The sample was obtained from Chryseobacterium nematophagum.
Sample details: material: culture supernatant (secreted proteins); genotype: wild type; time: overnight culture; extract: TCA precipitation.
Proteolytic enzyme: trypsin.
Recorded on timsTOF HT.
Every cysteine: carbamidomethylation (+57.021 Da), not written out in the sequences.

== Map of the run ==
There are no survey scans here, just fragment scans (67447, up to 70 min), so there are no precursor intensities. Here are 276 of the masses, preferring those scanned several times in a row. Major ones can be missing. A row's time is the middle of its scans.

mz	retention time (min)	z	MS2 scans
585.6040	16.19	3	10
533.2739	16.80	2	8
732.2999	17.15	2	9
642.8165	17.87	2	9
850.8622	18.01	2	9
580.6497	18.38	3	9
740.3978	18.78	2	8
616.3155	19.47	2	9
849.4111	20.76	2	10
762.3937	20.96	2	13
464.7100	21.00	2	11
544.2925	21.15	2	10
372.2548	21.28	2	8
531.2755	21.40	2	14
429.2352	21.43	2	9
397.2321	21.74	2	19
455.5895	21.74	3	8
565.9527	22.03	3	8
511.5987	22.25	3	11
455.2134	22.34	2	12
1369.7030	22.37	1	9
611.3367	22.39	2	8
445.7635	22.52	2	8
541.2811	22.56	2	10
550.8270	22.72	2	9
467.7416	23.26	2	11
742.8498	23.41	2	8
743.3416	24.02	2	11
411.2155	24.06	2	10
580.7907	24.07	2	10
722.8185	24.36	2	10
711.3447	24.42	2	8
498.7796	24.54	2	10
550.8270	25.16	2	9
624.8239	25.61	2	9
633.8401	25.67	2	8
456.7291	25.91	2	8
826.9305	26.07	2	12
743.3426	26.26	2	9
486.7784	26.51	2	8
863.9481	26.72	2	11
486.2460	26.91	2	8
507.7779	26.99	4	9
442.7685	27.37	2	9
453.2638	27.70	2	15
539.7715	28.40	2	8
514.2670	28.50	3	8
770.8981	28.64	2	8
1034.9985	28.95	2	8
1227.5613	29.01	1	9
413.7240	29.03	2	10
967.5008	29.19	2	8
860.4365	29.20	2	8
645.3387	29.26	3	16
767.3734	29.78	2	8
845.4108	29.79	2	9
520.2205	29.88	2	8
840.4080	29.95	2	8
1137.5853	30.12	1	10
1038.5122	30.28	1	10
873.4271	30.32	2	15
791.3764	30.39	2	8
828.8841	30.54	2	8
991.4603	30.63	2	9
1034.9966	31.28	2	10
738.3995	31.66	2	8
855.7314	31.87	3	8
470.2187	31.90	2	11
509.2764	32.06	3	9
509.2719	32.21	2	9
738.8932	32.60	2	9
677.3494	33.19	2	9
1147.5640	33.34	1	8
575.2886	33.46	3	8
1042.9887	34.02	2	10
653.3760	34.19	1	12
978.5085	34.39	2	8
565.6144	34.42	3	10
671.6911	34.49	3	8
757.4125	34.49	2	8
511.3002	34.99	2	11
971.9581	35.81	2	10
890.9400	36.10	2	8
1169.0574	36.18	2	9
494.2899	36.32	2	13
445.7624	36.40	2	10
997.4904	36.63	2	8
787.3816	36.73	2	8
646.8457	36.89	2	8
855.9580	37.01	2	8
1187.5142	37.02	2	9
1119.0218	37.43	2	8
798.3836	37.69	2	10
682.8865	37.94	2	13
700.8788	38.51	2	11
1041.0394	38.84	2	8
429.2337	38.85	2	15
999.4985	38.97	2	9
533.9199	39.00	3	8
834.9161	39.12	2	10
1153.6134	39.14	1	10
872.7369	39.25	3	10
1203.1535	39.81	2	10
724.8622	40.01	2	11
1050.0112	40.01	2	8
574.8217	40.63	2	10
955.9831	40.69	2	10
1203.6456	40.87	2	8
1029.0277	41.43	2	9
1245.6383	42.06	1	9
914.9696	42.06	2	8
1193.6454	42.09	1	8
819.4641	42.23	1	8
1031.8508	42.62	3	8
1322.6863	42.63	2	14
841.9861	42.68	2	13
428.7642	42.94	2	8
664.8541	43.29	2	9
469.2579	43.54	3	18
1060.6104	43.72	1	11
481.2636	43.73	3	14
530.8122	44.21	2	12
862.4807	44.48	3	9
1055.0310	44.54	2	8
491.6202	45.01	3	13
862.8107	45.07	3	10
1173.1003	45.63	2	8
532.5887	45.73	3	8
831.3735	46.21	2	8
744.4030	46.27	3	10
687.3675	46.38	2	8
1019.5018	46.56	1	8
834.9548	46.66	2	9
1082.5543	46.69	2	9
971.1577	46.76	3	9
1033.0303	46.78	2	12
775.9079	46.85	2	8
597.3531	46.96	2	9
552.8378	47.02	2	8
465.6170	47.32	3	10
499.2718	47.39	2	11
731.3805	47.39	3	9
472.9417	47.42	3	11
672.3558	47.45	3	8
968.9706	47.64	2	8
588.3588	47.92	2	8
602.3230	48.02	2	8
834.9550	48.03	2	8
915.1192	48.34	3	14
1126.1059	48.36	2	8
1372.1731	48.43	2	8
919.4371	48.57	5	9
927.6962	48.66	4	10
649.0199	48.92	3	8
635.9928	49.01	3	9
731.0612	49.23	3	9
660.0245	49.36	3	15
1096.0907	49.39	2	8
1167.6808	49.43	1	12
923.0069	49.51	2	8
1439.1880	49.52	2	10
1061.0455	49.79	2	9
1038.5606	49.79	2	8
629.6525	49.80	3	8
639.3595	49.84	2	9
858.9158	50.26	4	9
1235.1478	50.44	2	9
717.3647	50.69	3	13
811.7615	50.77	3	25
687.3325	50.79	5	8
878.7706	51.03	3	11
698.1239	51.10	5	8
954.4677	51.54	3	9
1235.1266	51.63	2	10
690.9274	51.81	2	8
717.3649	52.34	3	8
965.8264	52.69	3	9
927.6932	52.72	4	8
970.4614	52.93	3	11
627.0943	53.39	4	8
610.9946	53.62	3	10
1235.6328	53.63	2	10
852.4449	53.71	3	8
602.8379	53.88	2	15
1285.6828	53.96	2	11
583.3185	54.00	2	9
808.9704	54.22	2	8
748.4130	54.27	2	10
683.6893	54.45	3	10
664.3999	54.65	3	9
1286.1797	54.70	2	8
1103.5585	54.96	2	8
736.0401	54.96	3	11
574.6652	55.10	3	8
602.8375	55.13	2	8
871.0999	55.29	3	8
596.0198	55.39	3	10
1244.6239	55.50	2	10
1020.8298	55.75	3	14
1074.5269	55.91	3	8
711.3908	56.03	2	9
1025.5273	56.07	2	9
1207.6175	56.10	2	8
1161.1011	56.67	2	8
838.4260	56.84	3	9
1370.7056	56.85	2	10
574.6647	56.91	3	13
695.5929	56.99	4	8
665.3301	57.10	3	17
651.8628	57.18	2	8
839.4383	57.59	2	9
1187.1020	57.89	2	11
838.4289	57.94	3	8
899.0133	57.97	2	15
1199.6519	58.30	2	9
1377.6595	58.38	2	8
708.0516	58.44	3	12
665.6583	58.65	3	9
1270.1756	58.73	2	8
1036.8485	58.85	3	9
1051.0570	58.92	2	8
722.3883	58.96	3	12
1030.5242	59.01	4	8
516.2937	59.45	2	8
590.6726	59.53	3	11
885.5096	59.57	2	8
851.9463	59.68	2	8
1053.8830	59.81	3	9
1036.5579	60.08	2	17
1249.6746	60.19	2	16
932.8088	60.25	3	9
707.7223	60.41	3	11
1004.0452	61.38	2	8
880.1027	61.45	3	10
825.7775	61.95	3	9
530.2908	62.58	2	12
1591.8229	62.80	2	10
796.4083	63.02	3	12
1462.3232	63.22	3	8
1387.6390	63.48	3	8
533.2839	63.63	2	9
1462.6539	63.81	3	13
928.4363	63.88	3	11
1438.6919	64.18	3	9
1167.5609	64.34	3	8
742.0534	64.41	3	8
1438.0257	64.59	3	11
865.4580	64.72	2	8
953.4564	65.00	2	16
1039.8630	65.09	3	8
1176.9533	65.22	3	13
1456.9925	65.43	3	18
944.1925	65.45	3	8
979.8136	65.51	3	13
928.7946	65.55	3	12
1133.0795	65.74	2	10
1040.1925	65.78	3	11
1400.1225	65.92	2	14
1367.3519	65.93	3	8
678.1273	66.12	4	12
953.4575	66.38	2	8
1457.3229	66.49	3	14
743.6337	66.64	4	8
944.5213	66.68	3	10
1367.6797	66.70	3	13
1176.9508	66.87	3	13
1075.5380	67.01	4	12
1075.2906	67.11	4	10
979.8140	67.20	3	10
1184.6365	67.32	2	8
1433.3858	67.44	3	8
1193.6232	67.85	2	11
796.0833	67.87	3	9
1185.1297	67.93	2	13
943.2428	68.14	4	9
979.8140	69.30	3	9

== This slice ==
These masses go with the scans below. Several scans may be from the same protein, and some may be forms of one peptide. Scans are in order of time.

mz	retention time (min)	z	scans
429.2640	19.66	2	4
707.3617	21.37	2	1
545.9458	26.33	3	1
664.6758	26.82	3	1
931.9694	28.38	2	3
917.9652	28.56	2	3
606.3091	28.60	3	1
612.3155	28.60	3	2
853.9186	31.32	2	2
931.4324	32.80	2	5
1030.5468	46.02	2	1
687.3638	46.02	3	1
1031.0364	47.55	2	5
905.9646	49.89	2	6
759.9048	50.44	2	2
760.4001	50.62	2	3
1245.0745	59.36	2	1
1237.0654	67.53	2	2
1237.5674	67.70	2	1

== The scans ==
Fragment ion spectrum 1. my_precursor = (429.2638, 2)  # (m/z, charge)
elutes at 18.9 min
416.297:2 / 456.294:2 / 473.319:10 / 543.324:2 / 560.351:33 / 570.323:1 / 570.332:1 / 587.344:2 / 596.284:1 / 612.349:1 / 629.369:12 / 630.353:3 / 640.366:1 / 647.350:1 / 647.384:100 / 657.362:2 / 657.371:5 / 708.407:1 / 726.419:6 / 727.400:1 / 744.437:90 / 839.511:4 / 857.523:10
Explained peaks:
ion	m/z
y3	416.297
y4	473.319
y5	560.351
y6	647.384
y7	744.437
y4-NH3	456.294
y5-NH3	543.324
y6-H2O	629.369
y6-NH3	630.353
y7-H2O	726.419
p	857.523
internal PSSGLK	570.323
Hits:
#1 LPSSGLKR (confidence 0.99)

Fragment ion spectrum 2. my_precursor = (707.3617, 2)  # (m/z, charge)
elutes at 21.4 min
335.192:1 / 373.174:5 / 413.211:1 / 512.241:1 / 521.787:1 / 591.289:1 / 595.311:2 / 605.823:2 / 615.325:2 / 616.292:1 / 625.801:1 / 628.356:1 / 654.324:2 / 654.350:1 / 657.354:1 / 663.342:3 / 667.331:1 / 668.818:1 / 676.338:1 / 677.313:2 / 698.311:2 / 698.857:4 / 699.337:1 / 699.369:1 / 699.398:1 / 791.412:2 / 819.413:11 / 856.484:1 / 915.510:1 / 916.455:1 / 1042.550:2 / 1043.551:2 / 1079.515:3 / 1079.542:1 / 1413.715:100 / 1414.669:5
Explained peaks:
ion	m/z
y3	335.192
y5	595.311
b8	819.413
b9	916.455
b10	1079.515
b12-NH3 2+	625.801
a8	791.412
p-NH3 2+	698.857
p	1413.715
Hits:
#1 RNASGAVYPYTSK (confidence 0.90)

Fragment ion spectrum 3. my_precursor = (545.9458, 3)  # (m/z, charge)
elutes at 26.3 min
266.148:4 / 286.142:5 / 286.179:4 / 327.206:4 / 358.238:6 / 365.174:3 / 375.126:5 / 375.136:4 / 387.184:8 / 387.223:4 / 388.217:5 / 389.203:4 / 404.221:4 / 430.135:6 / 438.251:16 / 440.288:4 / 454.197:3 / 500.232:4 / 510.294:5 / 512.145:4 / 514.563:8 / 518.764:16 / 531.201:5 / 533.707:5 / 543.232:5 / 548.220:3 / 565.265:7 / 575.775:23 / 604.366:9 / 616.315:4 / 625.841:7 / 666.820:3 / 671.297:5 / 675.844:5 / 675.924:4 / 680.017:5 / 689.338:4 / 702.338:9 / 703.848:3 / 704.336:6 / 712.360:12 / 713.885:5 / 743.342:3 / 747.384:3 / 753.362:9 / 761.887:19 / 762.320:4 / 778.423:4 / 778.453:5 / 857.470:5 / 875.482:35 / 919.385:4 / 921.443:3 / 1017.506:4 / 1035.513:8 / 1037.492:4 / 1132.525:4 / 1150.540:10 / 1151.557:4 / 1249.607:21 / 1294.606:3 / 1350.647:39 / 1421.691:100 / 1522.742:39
Explained peaks:
ion	m/z
y5	604.366
y7	778.423
y8	875.482
y9	1035.513
y10	1150.540
y10 2+	575.775
y11	1249.607
y12	1350.647
y13	1421.691
y14	1522.742
b3	286.179
b4	387.223
y8-H2O	857.470
y9-H2O	1017.506
y10-H2O	1132.525
y12-H2O 2+	666.820
y13-H2O 2+	702.338
y14-NH3 2+	753.362
b7-H2O	743.342
internal VDC	375.136
internal ATVD	387.184
internal PSSDI	500.232
Hits:
#1 ITATVDCPSSDITKK (confidence 0.99)

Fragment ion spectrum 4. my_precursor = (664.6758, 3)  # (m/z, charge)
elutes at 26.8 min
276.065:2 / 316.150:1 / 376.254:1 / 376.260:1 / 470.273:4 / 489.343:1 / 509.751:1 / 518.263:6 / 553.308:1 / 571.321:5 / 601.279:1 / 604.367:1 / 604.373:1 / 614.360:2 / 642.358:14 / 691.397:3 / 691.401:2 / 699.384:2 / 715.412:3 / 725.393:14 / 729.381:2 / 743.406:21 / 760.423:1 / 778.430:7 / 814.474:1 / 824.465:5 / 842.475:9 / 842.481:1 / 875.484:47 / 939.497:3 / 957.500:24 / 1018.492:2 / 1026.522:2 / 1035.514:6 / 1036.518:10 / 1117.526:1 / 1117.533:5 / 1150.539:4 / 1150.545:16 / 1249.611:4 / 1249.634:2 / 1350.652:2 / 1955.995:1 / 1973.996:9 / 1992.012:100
Against scan 3, the neutral mass is about 356.19 Da heavier. Shared peaks include scan 3's y5, y7, y8, y9, y10, y11 and y12. Shifted by that mass: that scan's b3 to 642.358 (b6 here), b4 to 743.406 (b7 here).
Explained peaks:
ion	m/z
y3	376.254
y4	489.343
y5	604.367
y6	691.397
y7	778.430
y8	875.484
y9	1035.514
y9 2+	518.263
y10	1150.539
y11	1249.611
y12	1350.652
b4	470.273
b5	571.321
b6	642.358
b7	743.406
b8	842.475
b9	957.500
b10	1117.533
y7-H2O	760.423
y9-NH3	1018.492
y9-NH3 2+	509.751
b5-H2O	553.308
b7-H2O	725.393
b8-H2O	824.465
b9-H2O	939.497
a6	614.360
a7	715.412
a8	814.474
p	1992.012
internal DC	276.065
internal TVD	316.150
internal PSSDIT	601.279
Hits:
#1 RQ(+0.98)AITATVDCPSSDITKK (confidence 0.95)

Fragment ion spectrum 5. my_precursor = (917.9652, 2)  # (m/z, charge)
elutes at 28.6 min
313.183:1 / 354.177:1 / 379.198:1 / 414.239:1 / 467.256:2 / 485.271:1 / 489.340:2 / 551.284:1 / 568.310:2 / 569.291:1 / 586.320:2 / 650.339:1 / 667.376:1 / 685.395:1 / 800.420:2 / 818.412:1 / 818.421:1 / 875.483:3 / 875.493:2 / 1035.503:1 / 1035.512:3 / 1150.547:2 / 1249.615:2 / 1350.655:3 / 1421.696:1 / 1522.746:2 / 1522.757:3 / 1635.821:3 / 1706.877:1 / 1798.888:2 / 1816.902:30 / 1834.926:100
Compared with scan 3, the neutral mass is about 199.10 Da heavier. The peaks in common include scan 3's y8, y9, y10, y11, y12, y13 and y14. Moved by the same mass: that scan's b3 to 485.271 (b5 here), b4 to 586.320 (b6 here).
Explained peaks:
ion	m/z
y4	489.340
y8	875.483
y9	1035.512
y10	1150.547
y11	1249.615
y12	1350.655
y13	1421.696
y14	1522.746
y15	1635.821
y15 2+	818.412
y16	1706.877
b3	313.183
b4	414.239
b5	485.271
b6	586.320
b7	685.395
b8	800.420
b5-H2O	467.256
b6-H2O	568.310
b6-NH3	569.291
b7-H2O	667.376
p	1834.926
Hits:
#1 QAITATVDCPSSDITKK (confidence 0.99)

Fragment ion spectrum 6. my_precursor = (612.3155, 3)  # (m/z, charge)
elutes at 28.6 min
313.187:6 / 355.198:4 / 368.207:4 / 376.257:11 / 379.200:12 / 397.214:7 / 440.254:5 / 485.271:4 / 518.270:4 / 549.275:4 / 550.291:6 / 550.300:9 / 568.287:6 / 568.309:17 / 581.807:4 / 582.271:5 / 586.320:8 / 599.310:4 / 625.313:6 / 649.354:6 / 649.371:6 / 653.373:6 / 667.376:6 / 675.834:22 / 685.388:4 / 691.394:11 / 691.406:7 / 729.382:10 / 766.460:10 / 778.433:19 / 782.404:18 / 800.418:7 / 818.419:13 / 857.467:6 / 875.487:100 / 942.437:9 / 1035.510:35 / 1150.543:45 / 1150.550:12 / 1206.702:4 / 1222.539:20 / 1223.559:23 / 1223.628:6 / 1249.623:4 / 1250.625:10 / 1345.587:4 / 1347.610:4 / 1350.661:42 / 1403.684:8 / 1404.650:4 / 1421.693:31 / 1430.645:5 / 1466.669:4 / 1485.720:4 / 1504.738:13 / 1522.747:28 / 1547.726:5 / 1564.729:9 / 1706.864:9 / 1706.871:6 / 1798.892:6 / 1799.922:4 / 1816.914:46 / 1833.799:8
The same neutral mass as scan 5, in a different charge state and at about the same time. Recurring here: scan 5's y9, y10, y11, y12, y13, y14, y15 2+ and y16.
Explained peaks:
ion	m/z
y3	376.257
y6	691.394
y7	778.433
y8	875.487
y9	1035.510
y10	1150.543
y11	1249.623
y11 2+	625.313
y12	1350.661
y12 2+	675.834
y13	1421.693
y14	1522.747
y15 2+	818.419
y16	1706.864
b3	313.187
b5	485.271
b6	586.320
b7	685.388
b8	800.418
y8-H2O	857.467
y13-H2O	1403.684
y14-H2O	1504.738
b4-NH3	397.214
b6-H2O	568.309
b7-H2O	667.376
b8-H2O	782.404
b9-H2O	942.437
Hits:
#1 QAITATVDCPSSDITKK (confidence 0.99)

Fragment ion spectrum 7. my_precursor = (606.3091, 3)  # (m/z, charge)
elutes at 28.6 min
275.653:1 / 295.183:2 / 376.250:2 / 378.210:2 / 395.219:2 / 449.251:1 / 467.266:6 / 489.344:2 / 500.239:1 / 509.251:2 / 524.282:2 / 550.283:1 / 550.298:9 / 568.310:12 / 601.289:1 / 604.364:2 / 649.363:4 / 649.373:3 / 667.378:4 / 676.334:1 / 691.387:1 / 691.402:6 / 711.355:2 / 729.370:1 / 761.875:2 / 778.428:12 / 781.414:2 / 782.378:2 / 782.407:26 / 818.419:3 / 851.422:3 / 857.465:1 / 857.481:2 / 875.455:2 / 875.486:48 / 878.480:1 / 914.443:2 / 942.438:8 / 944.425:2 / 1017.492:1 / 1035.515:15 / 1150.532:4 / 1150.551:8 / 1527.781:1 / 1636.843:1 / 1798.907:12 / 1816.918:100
Explained peaks: none made
Hits: unassigned

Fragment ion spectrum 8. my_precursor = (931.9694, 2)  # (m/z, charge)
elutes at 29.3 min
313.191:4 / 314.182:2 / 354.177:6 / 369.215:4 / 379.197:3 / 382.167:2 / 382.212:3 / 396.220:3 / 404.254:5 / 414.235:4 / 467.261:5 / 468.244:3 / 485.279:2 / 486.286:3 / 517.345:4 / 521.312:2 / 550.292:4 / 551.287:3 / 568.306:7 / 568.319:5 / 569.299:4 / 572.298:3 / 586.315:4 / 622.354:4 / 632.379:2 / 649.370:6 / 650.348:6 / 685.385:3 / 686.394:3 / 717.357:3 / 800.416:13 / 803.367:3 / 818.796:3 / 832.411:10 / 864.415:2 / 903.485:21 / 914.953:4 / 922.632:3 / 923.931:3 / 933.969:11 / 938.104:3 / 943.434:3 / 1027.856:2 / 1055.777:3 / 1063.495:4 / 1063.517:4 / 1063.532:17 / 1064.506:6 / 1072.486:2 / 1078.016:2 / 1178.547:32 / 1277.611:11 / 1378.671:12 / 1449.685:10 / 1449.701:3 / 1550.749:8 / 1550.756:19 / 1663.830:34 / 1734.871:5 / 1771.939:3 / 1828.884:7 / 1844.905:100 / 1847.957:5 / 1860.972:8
Relative to scan 6, the neutral mass is about 28.00 Da heavier. Shared peaks include that scan's b3, b5, b6, b7 and b8. Shifted by that mass: that scan's y3 to 404.254, y8 to 903.485, y9 to 1063.517, y10 to 1178.547, y11 to 1277.611.
Explained peaks:
ion	m/z
y3	404.254
y4	517.345
y8	903.485
y9	1063.517
y10	1178.547
y11	1277.611
y12	1378.671
y13	1449.685
y14	1550.749
y15	1663.830
y15 2+	832.411
y16	1734.871
b3	313.191
b4	414.235
b5	485.279
b6	586.315
b7	685.385
b8	800.416
b4-H2O	396.220
b5-H2O	467.261
b5-NH3	468.244
b6-H2O	568.306
b6-NH3	569.299
b9-NH3	943.434
Hits:
#1 QAITATVDCPSSDITK(+27.99)K (confidence 0.80)
#2 QAITATVDCPSSDIT(+27.99)KK (confidence 0.10)
Localization is not certain.

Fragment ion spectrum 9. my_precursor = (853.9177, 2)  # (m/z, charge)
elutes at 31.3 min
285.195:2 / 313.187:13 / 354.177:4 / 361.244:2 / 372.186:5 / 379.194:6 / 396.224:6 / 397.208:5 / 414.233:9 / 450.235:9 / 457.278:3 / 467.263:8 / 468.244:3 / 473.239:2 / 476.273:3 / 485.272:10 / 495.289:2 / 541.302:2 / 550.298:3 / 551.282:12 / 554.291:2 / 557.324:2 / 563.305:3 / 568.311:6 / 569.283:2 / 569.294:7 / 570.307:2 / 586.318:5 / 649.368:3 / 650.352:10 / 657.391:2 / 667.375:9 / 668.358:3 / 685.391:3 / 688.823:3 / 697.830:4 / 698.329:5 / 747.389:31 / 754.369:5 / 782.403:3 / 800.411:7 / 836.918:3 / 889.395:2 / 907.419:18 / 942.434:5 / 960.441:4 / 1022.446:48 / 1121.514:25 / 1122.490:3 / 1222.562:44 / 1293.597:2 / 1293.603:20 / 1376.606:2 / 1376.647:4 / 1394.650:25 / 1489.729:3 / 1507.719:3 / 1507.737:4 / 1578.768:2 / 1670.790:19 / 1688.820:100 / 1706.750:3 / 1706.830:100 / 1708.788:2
Relative to scan 5, this peptide measures about 128.10 Da lighter. Recurring here: scan 5's b3, b4, b5, b6, b7 and b8. Shifted by that mass: scan 5's y4 to 361.244 (y3 here), y8 to 747.389 (y7 here), y9 to 907.419 (y8 here), y10 to 1022.446 (y9 here), y11 to 1121.514 (y10 here).
Explained peaks:
ion	m/z
y3	361.244
y4	476.273
y5	563.305
y7	747.389
y8	907.419
y9	1022.446
y10	1121.514
y11	1222.562
y12	1293.597
y13	1394.650
y13 2+	697.830
y14	1507.737
y14 2+	754.369
y15	1578.768
b3	313.187
b4	414.233
b5	485.272
b6	586.318
b7	685.391
b8	800.411
b9	960.441
y13-H2O	1376.647
y13-H2O 2+	688.823
y14-H2O	1489.729
b4-H2O	396.224
b4-NH3	397.208
b5-H2O	467.263
b5-NH3	468.244
b6-H2O	568.311
b6-NH3	569.294
b7-H2O	667.375
b7-NH3	668.358
b8-H2O	782.403
b9-H2O	942.434
a3	285.195
a5	457.278
a7	657.391
p	1706.830
y13 2+ M+1	698.329
Hits:
#1 QAITATVDCPSSDITK (confidence 0.99)

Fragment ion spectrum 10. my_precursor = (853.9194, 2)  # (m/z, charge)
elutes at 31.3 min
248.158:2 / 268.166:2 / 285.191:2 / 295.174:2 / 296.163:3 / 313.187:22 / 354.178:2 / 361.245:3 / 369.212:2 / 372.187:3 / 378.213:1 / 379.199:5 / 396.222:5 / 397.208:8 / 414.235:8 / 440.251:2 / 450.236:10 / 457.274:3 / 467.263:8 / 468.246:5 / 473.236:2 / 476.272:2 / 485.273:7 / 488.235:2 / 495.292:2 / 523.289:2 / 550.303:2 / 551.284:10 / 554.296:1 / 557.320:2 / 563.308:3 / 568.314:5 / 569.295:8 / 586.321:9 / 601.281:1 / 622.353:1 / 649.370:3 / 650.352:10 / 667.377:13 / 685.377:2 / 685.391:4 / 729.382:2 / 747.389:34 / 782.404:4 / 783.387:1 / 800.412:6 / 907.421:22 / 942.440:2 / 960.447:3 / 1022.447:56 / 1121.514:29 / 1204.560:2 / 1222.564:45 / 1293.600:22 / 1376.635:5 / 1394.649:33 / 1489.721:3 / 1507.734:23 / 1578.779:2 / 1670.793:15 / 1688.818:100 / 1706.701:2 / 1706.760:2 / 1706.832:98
Same precursor as scan 9 and at about the same time. The peaks in common include that scan's y8, y9, y10, y11, y12, y13, y14 and y15.
Explained peaks:
ion	m/z
y2	248.158
y3	361.245
y4	476.272
y5	563.308
y7	747.389
y8	907.421
y9	1022.447
y10	1121.514
y11	1222.564
y12	1293.600
y13	1394.649
y14	1507.734
y15	1578.779
b3	313.187
b4	414.235
b5	485.273
b6	586.321
b7	685.391
b8	800.412
b9	960.447
y7-H2O	729.382
y11-H2O	1204.560
y13-H2O	1376.635
y14-H2O	1489.721
b3-H2O	295.174
b3-NH3	296.163
b4-H2O	396.222
b4-NH3	397.208
b5-H2O	467.263
b5-NH3	468.246
b6-H2O	568.314
b6-NH3	569.295
b7-H2O	667.377
b8-H2O	782.404
b8-NH3	783.387
b9-H2O	942.440
a3	285.191
a5	457.274
p	1706.832
internal PSSDIT	601.281
Hits:
#1 QAITATVDCPSSDITK (confidence 0.99)

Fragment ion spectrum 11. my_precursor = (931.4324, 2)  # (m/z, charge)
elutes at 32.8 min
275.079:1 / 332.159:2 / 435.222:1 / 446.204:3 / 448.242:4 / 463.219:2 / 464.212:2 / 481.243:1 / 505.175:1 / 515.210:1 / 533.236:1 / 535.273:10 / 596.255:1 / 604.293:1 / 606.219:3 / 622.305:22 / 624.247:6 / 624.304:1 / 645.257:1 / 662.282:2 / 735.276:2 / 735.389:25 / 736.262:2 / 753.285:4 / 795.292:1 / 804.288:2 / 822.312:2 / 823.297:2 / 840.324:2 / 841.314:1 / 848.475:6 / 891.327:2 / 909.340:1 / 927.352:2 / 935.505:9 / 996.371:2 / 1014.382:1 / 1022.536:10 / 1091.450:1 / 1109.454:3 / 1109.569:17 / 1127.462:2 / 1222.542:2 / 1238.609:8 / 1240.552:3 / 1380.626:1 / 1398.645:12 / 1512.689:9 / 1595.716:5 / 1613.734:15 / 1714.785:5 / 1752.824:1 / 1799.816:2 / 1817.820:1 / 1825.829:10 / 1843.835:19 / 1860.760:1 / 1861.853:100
Explained peaks:
ion	m/z
y4	448.242
y5	535.273
y6	622.305
y7	735.389
y8	848.475
y9	935.505
y10	1022.536
y11	1109.569
y12	1238.609
y13	1398.645
y14	1512.689
y15	1613.734
y16	1714.785
b4	464.212
b5	624.247
b6	753.285
b7	840.324
b8	927.352
b9	1014.382
b10	1127.462
b11	1240.552
y6-H2O	604.293
y13-H2O	1380.626
y15-H2O	1595.716
b3-H2O	332.159
b4-H2O	446.204
b6-H2O	735.276
b6-NH3	736.262
b7-H2O	822.312
b7-NH3	823.297
b8-H2O	909.340
b9-H2O	996.371
b10-H2O	1109.454
b11-H2O	1222.542
p	1861.853
internal NC	275.079
internal TNCE	505.175
Hits:
#1 FTTNCESSSILSSTEAK (confidence 0.99)

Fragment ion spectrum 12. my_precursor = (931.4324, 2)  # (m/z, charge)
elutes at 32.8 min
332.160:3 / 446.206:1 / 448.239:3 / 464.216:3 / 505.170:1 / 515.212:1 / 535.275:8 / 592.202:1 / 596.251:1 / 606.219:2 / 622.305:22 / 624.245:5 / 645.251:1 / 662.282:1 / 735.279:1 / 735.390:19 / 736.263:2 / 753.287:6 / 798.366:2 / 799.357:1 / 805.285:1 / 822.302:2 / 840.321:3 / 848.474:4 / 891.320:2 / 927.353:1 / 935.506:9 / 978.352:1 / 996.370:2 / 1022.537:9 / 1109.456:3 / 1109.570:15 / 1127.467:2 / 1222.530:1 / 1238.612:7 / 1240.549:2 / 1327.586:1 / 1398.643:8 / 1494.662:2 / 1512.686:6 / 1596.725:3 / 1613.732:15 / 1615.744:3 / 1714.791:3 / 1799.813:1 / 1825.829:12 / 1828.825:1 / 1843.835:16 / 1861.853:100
Same precursor as scan 11 and at about the same time. Recurring here: that scan's y9, y10, y11, y12, y13, y14, y15 and y16.
Explained peaks:
ion	m/z
y4	448.239
y5	535.275
y6	622.305
y7	735.390
y8	848.474
y9	935.506
y10	1022.537
y11	1109.570
y12	1238.612
y13	1398.643
y14	1512.686
y15	1613.732
y16	1714.791
b4	464.216
b5	624.245
b6	753.287
b7	840.321
b8	927.353
b10	1127.467
b11	1240.549
b12	1327.586
y15-H2O 2+	798.366
b3-H2O	332.160
b4-H2O	446.206
b6-H2O	735.279
b6-NH3	736.263
b9-H2O	996.370
b10-H2O	1109.456
a5	596.251
p	1861.853
internal TNCE	505.170
Hits:
#1 FTTNCESSSILSSTEAK (confidence 0.99)

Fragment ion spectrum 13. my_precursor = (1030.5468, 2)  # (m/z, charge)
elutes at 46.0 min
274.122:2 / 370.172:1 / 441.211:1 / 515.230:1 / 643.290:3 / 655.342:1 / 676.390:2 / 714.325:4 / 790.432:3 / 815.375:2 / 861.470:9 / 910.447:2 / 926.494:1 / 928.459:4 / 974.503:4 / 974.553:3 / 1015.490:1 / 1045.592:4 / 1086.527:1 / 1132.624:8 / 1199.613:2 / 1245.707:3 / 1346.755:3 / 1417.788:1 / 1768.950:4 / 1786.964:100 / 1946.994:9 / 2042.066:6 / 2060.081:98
Explained peaks:
ion	m/z
y6	676.390
y7	790.432
y8	861.470
y9	974.553
y10	1045.592
y11	1132.624
y12	1245.707
y13	1346.755
y14	1417.788
y18	1786.964
y19	1946.994
b2	274.122
b5	515.230
b6	643.290
b7	714.325
b8	815.375
b9	928.459
b10	1015.490
b11	1086.527
b12	1199.613
y18-H2O	1768.950
b9-H2O	910.447
p	2060.081
internal PGSQ	370.172
internal PGSQA	441.211
Hits:
#1 ICPGSQATLSAIANSDTIIK (confidence 0.99)

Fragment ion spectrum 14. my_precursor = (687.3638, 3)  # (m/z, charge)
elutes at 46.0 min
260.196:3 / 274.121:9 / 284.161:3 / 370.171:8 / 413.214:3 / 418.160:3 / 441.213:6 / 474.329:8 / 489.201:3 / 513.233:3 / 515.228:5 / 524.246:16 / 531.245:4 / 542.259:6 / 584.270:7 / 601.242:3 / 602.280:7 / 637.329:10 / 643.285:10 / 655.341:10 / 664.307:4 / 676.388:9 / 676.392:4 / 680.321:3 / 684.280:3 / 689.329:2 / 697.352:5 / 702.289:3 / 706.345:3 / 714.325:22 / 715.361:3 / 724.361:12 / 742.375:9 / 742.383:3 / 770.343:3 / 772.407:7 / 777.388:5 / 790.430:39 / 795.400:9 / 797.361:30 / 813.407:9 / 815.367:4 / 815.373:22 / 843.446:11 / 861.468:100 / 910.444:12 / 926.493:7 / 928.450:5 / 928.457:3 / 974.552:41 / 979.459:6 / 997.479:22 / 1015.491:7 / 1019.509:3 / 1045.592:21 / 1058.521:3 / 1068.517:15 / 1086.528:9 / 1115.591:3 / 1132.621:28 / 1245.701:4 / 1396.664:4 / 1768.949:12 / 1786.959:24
The same neutral mass as scan 13, at another charge and at about the same time. Shared peaks include that scan's y6, y7, y8, y9, y10, y11, y12 and y18.
Explained peaks:
ion	m/z
y2	260.196
y4	474.329
y6	676.388
y7	790.430
y8	861.468
y9	974.552
y10	1045.592
y11	1132.621
y12	1245.701
y18	1786.959
b2	274.121
b5	515.228
b6	643.285
b7	714.325
b8	815.373
b9	928.457
b10	1015.491
b11	1086.528
y11-NH3	1115.591
y18-H2O	1768.949
b8-H2O	797.361
b9-H2O	910.444
b10-H2O	997.479
b11-H2O	1068.517
internal PGSQ	370.171
internal NSDT	418.160
internal PGSQA	441.213
internal PGSQAT	542.259
Hits:
#1 ICPGSQATLSAIANSDTIIK (confidence 0.99)

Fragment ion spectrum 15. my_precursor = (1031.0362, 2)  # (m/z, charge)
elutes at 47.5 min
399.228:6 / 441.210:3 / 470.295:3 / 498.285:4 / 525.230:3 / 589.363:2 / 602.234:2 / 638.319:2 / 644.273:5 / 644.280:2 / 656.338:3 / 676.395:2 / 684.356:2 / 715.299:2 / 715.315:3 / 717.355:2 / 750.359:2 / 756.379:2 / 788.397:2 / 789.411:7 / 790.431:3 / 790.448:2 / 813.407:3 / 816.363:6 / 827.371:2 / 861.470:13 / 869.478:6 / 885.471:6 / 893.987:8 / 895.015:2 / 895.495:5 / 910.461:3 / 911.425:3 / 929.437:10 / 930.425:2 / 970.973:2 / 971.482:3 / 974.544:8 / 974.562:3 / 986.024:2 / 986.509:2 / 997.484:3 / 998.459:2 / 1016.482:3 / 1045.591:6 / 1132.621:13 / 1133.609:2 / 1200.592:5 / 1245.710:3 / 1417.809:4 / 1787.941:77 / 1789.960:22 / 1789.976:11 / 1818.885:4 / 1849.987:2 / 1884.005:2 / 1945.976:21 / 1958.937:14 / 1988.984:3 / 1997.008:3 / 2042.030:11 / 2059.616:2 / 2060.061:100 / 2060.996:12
Relative to scan 13, this peptide measures about 0.98 Da heavier. Shared peaks include scan 13's y6, y7, y8, y9, y10, y11, y12 and y14. Shifted by that mass: that scan's b6 to 644.273, b7 to 715.315, b8 to 816.363, b9 to 929.437, b10 to 1016.482.
Explained peaks:
ion	m/z
y5	589.363
y6	676.395
y7	790.431
y8	861.470
y9	974.544
y10	1045.591
y11	1132.621
y12	1245.710
y14	1417.809
y18	1787.941
b6	644.273
b7	715.315
b8	816.363
b9	929.437
b10	1016.482
b12	1200.592
y18-H2O 2+	885.471
b9-H2O	911.425
b10-H2O	998.459
Hits:
#1 ICPGSQ(+0.98)ATLSAIANSDTIIK (confidence 0.90)

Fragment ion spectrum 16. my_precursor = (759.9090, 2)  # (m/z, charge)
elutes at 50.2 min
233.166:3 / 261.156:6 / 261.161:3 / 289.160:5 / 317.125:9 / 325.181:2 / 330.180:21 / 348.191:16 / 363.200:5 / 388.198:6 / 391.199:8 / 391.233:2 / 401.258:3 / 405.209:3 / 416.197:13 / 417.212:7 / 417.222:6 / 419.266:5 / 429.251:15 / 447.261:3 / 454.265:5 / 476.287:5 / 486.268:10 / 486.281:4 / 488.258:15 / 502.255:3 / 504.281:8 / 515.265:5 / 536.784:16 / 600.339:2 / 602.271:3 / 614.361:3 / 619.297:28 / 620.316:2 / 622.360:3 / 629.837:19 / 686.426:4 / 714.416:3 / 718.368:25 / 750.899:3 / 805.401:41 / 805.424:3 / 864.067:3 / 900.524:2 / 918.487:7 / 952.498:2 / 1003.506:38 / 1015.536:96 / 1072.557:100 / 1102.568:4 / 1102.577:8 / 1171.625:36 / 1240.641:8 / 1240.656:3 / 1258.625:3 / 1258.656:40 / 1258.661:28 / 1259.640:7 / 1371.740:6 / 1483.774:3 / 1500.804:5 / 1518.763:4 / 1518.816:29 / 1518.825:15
Explained peaks:
ion	m/z
y3	289.160
y4	417.222
y5	488.258
y6	619.297
y7	718.368
y8	805.401
y9	918.487
y10	1015.536
y11	1072.557
y11 2+	536.784
y12	1171.625
y13	1258.656
y13 2+	629.837
y14	1371.740
b2	261.161
b3	348.191
b4	447.261
b5	504.281
b7	714.416
b9	900.524
y6-NH3	602.271
y13-H2O	1240.641
b3-H2O	330.180
b4-H2O	429.251
b5-H2O	486.268
a2	233.166
a4	419.266
a5	476.287
a7	686.426
p-H2O 2+	750.899
p	1518.816
Hits:
#1 FISVGPLSVMAQGGR (confidence 0.99)

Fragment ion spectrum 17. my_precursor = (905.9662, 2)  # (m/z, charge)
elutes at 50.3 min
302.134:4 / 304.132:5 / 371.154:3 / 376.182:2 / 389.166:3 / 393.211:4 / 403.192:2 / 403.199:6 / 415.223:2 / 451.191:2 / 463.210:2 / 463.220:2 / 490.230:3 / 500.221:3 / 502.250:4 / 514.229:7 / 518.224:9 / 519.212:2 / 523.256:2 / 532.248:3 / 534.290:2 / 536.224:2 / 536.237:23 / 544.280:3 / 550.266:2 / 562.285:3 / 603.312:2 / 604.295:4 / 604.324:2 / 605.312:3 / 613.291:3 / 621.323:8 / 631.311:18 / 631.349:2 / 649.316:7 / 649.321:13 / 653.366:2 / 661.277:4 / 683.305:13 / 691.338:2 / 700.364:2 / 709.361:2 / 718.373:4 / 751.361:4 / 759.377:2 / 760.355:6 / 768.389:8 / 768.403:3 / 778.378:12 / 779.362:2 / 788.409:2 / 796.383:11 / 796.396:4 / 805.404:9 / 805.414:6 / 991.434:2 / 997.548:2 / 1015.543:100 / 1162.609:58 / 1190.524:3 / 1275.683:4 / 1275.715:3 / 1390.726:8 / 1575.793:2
Explained peaks:
ion	m/z
y7	631.349
y8	718.373
y9	805.404
y9 2+	403.199
y11	1015.543
y12	1162.609
y13	1275.683
y14	1390.726
b5	536.237
b6	649.321
b7	796.383
y8-H2O	700.364
y11-H2O	997.548
b3-H2O	304.132
b5-H2O	518.224
b6-H2O	631.311
b7-H2O	778.378
a6	621.323
a7	768.389
internal SVD	302.134
internal SSVD	389.166
Hits:
#1 FSSVDIFPISSGEAGGIK (confidence 0.90)

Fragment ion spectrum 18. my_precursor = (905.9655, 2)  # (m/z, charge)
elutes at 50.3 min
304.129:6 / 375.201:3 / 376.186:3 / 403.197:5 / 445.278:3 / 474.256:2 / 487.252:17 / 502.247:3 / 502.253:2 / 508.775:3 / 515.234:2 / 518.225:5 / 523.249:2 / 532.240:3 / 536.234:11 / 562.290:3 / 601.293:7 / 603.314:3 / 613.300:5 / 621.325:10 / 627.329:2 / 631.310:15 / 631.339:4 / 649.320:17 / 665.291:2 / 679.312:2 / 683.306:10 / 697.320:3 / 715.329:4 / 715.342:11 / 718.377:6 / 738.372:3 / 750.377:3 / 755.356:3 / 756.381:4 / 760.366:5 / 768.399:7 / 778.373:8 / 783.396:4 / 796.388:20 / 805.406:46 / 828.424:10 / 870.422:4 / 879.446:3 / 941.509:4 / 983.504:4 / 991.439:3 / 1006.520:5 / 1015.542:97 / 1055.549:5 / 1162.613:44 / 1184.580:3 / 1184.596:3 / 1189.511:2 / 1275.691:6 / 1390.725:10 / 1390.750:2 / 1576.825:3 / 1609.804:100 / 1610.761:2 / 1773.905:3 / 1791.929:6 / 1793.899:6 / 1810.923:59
The same precursor as scan 17 and at about the same time. The peaks in common include that scan's b7, y7, y8, y9, y11, y12, y13 and y14.
Explained peaks:
ion	m/z
y5	445.278
y7	631.339
y8	718.377
y9	805.406
y11	1015.542
y12	1162.613
y13	1275.691
y14	1390.725
y16	1576.825
b5	536.234
b6	649.320
b7	796.388
b9	1006.520
b3-H2O	304.129
b4-H2O	403.197
b5-H2O	518.225
b6-H2O	631.310
b7-H2O	778.373
a6	621.325
p	1810.923
internal DIF	376.186
Hits:
#1 FSSVDIFPISSGEAGGIK (confidence 0.99)

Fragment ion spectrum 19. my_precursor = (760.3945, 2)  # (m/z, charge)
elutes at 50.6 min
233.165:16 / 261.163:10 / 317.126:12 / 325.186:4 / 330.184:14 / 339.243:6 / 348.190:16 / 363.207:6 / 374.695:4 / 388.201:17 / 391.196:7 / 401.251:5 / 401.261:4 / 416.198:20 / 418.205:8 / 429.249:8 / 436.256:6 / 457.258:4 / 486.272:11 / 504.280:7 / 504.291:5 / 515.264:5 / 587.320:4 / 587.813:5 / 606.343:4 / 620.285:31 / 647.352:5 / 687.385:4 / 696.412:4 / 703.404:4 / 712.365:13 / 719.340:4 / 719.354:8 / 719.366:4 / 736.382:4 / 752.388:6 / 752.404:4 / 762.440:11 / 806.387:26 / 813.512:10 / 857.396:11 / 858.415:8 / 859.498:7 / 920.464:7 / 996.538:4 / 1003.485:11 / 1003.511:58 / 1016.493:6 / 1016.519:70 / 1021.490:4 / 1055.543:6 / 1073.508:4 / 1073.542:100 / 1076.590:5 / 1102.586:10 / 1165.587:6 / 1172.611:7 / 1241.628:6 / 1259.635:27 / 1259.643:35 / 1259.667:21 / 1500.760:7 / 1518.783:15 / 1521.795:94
Relative to scan 16, this peptide measures about 0.97 Da heavier. Recurring here: scan 16's b2, b3 and b5. Moved by the same mass: scan 16's y7 to 719.354, y8 to 806.387, y10 to 1016.519, y11 to 1073.542, y12 to 1172.611.
Explained peaks:
ion	m/z
y4	418.205
y6	620.285
y7	719.354
y8	806.387
y10	1016.519
y11	1073.542
y12	1172.611
y13	1259.643
b2	261.163
b3	348.190
b5	504.280
b11	1102.586
y11-H2O	1055.543
y13-H2O	1241.628
b3-H2O	330.184
b4-H2O	429.249
b5-H2O	486.272
b7-H2O	696.412
a2	233.165
Hits:
#1 FISVGPLSVMAQ(+0.98)GGR (confidence 0.85)

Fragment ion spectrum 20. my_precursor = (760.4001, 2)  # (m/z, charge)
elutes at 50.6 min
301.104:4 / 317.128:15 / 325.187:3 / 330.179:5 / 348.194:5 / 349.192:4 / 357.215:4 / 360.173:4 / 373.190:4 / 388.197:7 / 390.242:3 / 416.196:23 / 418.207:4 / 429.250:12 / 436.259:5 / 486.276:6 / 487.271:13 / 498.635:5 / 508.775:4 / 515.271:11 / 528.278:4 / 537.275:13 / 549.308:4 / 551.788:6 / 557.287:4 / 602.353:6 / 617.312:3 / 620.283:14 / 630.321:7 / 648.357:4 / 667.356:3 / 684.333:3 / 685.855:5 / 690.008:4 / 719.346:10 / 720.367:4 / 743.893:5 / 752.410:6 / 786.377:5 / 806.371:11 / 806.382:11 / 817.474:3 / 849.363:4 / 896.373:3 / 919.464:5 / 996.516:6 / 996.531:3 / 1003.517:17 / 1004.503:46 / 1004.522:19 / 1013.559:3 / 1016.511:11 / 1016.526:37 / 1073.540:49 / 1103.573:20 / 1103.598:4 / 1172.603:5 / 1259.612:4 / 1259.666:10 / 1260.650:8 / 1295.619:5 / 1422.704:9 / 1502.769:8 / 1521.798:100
The same precursor as scan 19 and at about the same time. Shared peaks include scan 19's y4, y6, y7, y8, y10, y11, y12 and y13.
Explained peaks:
ion	m/z
y4	418.207
y6	620.283
y7	719.346
y7 2+	360.173
y8	806.382
y9	919.464
y10	1016.526
y11	1073.540
y11 2+	537.275
y12	1172.603
y13	1259.666
y13 2+	630.321
b3	348.194
y11-H2O 2+	528.278
b3-H2O	330.179
b4-H2O	429.250
b5-H2O	486.276
b10-H2O	1013.559
internal ISVG	357.215
Hits:
#1 FISVGPLSVMAQ(+0.98)GGR (confidence 0.95)

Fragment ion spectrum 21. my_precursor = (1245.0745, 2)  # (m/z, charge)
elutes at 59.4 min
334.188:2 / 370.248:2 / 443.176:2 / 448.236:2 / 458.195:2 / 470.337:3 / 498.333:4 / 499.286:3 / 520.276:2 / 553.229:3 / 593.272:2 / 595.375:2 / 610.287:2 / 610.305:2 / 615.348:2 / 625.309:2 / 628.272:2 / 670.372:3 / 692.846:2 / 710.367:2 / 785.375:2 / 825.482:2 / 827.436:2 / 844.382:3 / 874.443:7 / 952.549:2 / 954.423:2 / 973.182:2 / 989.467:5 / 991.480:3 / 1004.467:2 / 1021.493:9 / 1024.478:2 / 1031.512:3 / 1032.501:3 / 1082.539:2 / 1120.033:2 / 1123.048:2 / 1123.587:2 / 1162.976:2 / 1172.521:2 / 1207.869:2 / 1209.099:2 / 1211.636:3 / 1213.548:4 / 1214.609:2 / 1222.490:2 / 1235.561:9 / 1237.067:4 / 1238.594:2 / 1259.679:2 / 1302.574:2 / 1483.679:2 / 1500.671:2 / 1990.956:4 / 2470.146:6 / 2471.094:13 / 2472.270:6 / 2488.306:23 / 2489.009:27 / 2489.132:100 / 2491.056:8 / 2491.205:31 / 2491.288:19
Explained peaks:
ion	m/z
y4	610.305
b5	499.286
b9	874.443
b10	989.467
y4-NH3	593.272
p-H2O 2+	1235.561
Hits:
#1 VANITGNGFDPTYFM(+15.99)SFYNWK at M+1 (confidence 0.60)

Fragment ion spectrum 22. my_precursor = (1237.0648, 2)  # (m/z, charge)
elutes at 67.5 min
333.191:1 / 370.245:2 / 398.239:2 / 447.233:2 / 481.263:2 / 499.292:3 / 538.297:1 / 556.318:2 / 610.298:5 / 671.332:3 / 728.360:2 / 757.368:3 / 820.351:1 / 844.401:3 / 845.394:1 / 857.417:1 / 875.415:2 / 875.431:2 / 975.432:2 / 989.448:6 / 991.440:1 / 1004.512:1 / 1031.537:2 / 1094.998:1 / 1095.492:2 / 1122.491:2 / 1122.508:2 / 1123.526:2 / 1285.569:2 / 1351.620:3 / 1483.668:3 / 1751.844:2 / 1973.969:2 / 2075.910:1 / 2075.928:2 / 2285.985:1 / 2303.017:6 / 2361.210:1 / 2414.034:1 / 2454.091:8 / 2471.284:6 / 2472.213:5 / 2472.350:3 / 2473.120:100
Explained peaks:
ion	m/z
y2	333.191
y3	447.233
y4	610.298
y5	757.368
y6	844.401
y7	975.432
y8	1122.508
y9	1285.569
y11	1483.668
y17	2075.910
y18 2+	1094.998
y19	2303.017
b4	398.239
b5	499.292
b6	556.318
b7	671.332
b8	728.360
b9	875.431
b13	1351.620
y19-NH3	2285.985
b6-H2O	538.297
b9-H2O	857.417
a4	370.245
p	2473.120
y18 2+ M+1	1095.492
Hits:
#1 VANITGN(+0.98)GFDPTYFMSFYNWK (confidence 0.99)

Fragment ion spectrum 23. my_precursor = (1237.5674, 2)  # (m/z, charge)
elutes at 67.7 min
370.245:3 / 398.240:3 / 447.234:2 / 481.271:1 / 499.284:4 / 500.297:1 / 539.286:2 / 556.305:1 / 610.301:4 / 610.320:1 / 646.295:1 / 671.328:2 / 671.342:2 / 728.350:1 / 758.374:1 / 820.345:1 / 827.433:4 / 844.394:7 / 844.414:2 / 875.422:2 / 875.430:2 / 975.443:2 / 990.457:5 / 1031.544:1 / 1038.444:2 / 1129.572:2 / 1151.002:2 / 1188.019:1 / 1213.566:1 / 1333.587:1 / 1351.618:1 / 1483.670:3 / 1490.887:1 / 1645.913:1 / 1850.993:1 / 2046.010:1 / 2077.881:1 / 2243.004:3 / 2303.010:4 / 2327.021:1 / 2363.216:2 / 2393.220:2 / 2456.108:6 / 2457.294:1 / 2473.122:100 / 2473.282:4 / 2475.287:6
Explained peaks:
ion	m/z
y3	447.234
y4	610.301
y6	844.394
y7	975.443
y11	1483.670
y17 2+	1038.444
y19	2303.010
b4	398.240
b5	499.284
b6	556.305
b7	671.342
b8	728.350
b9	875.422
b10	990.457
b13	1351.618
b20	2327.021
b5-H2O	481.271
b6-NH3	539.286
b13-H2O	1333.587
a4	370.245
p	2473.122
Hits:
#1 VANITGN(+0.98)GFDPTYFMSFYNWK at M+1 (confidence 0.90)

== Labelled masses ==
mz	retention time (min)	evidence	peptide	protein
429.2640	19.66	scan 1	LPSSGLKR	T9SS C-terminal target domain-containing protein (A0A3M7L7M7)
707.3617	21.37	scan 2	RNASGAVYPYTSK	T9SS C-terminal target domain-containing protein (A0A3M7L7M7)
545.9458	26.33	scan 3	ITATVDCPSSDITKK	T9SS C-terminal target domain-containing protein (A0A3M7L7M7)
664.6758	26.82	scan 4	RQ(+0.98)AITATVDCPSSDITKK	T9SS C-terminal target domain-containing protein (A0A3M7L7M7)
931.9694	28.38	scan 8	QAITATVDCPSSDITK(+27.99)K (site uncertain)	T9SS C-terminal target domain-containing protein (A0A3M7L7M7)
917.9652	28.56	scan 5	QAITATVDCPSSDITKK	T9SS C-terminal target domain-containing protein (A0A3M7L7M7)
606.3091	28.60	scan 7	no label	-
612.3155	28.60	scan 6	QAITATVDCPSSDITKK	T9SS C-terminal target domain-containing protein (A0A3M7L7M7)
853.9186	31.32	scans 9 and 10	QAITATVDCPSSDITK	T9SS C-terminal target domain-containing protein (A0A3M7L7M7)
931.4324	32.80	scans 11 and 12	FTTNCESSSILSSTEAK	T9SS C-terminal target domain-containing protein (A0A3M7L7M7)
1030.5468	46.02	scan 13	ICPGSQATLSAIANSDTIIK	T9SS C-terminal target domain-containing protein (A0A3M7L7M7)
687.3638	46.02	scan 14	ICPGSQATLSAIANSDTIIK	T9SS C-terminal target domain-containing protein (A0A3M7L7M7)
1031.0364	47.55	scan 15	ICPGSQ(+0.98)ATLSAIANSDTIIK	T9SS C-terminal target domain-containing protein (A0A3M7L7M7)
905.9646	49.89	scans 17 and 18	FSSVDIFPISSGEAGGIK	T9SS C-terminal target domain-containing protein (A0A3M7L7M7)
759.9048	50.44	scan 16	FISVGPLSVMAQGGR	T9SS C-terminal target domain-containing protein (A0A3M7L7M7)
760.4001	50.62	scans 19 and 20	FISVGPLSVMAQ(+0.98)GGR	T9SS C-terminal target domain-containing protein (A0A3M7L7M7)
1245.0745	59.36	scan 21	VANITGNGFDPTYFM(+15.99)SFYNWK at M+1 (uncertain)	T9SS C-terminal target domain-containing protein (A0A3M7L7M7), if the peptide is right
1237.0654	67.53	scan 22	VANITGN(+0.98)GFDPTYFMSFYNWK	T9SS C-terminal target domain-containing protein (A0A3M7L7M7)
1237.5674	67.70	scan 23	VANITGN(+0.98)GFDPTYFMSFYNWK at M+1	T9SS C-terminal target domain-containing protein (A0A3M7L7M7)

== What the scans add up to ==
- Scans 1, 2, 3, 4, 5, 6, 8, 9, 10, 11, 12, 13, 14, 15, 16, 17, 18, 19, 20, 22 and 23: 11 peptides of T9SS C-terminal target domain-containing protein (D1632_13480, A0A3M7L7M7). These scans cover residues 600-636, 673-687, 709-726, 773-813 and 822-839 of its 913 residues. Scan 21 may belong here too.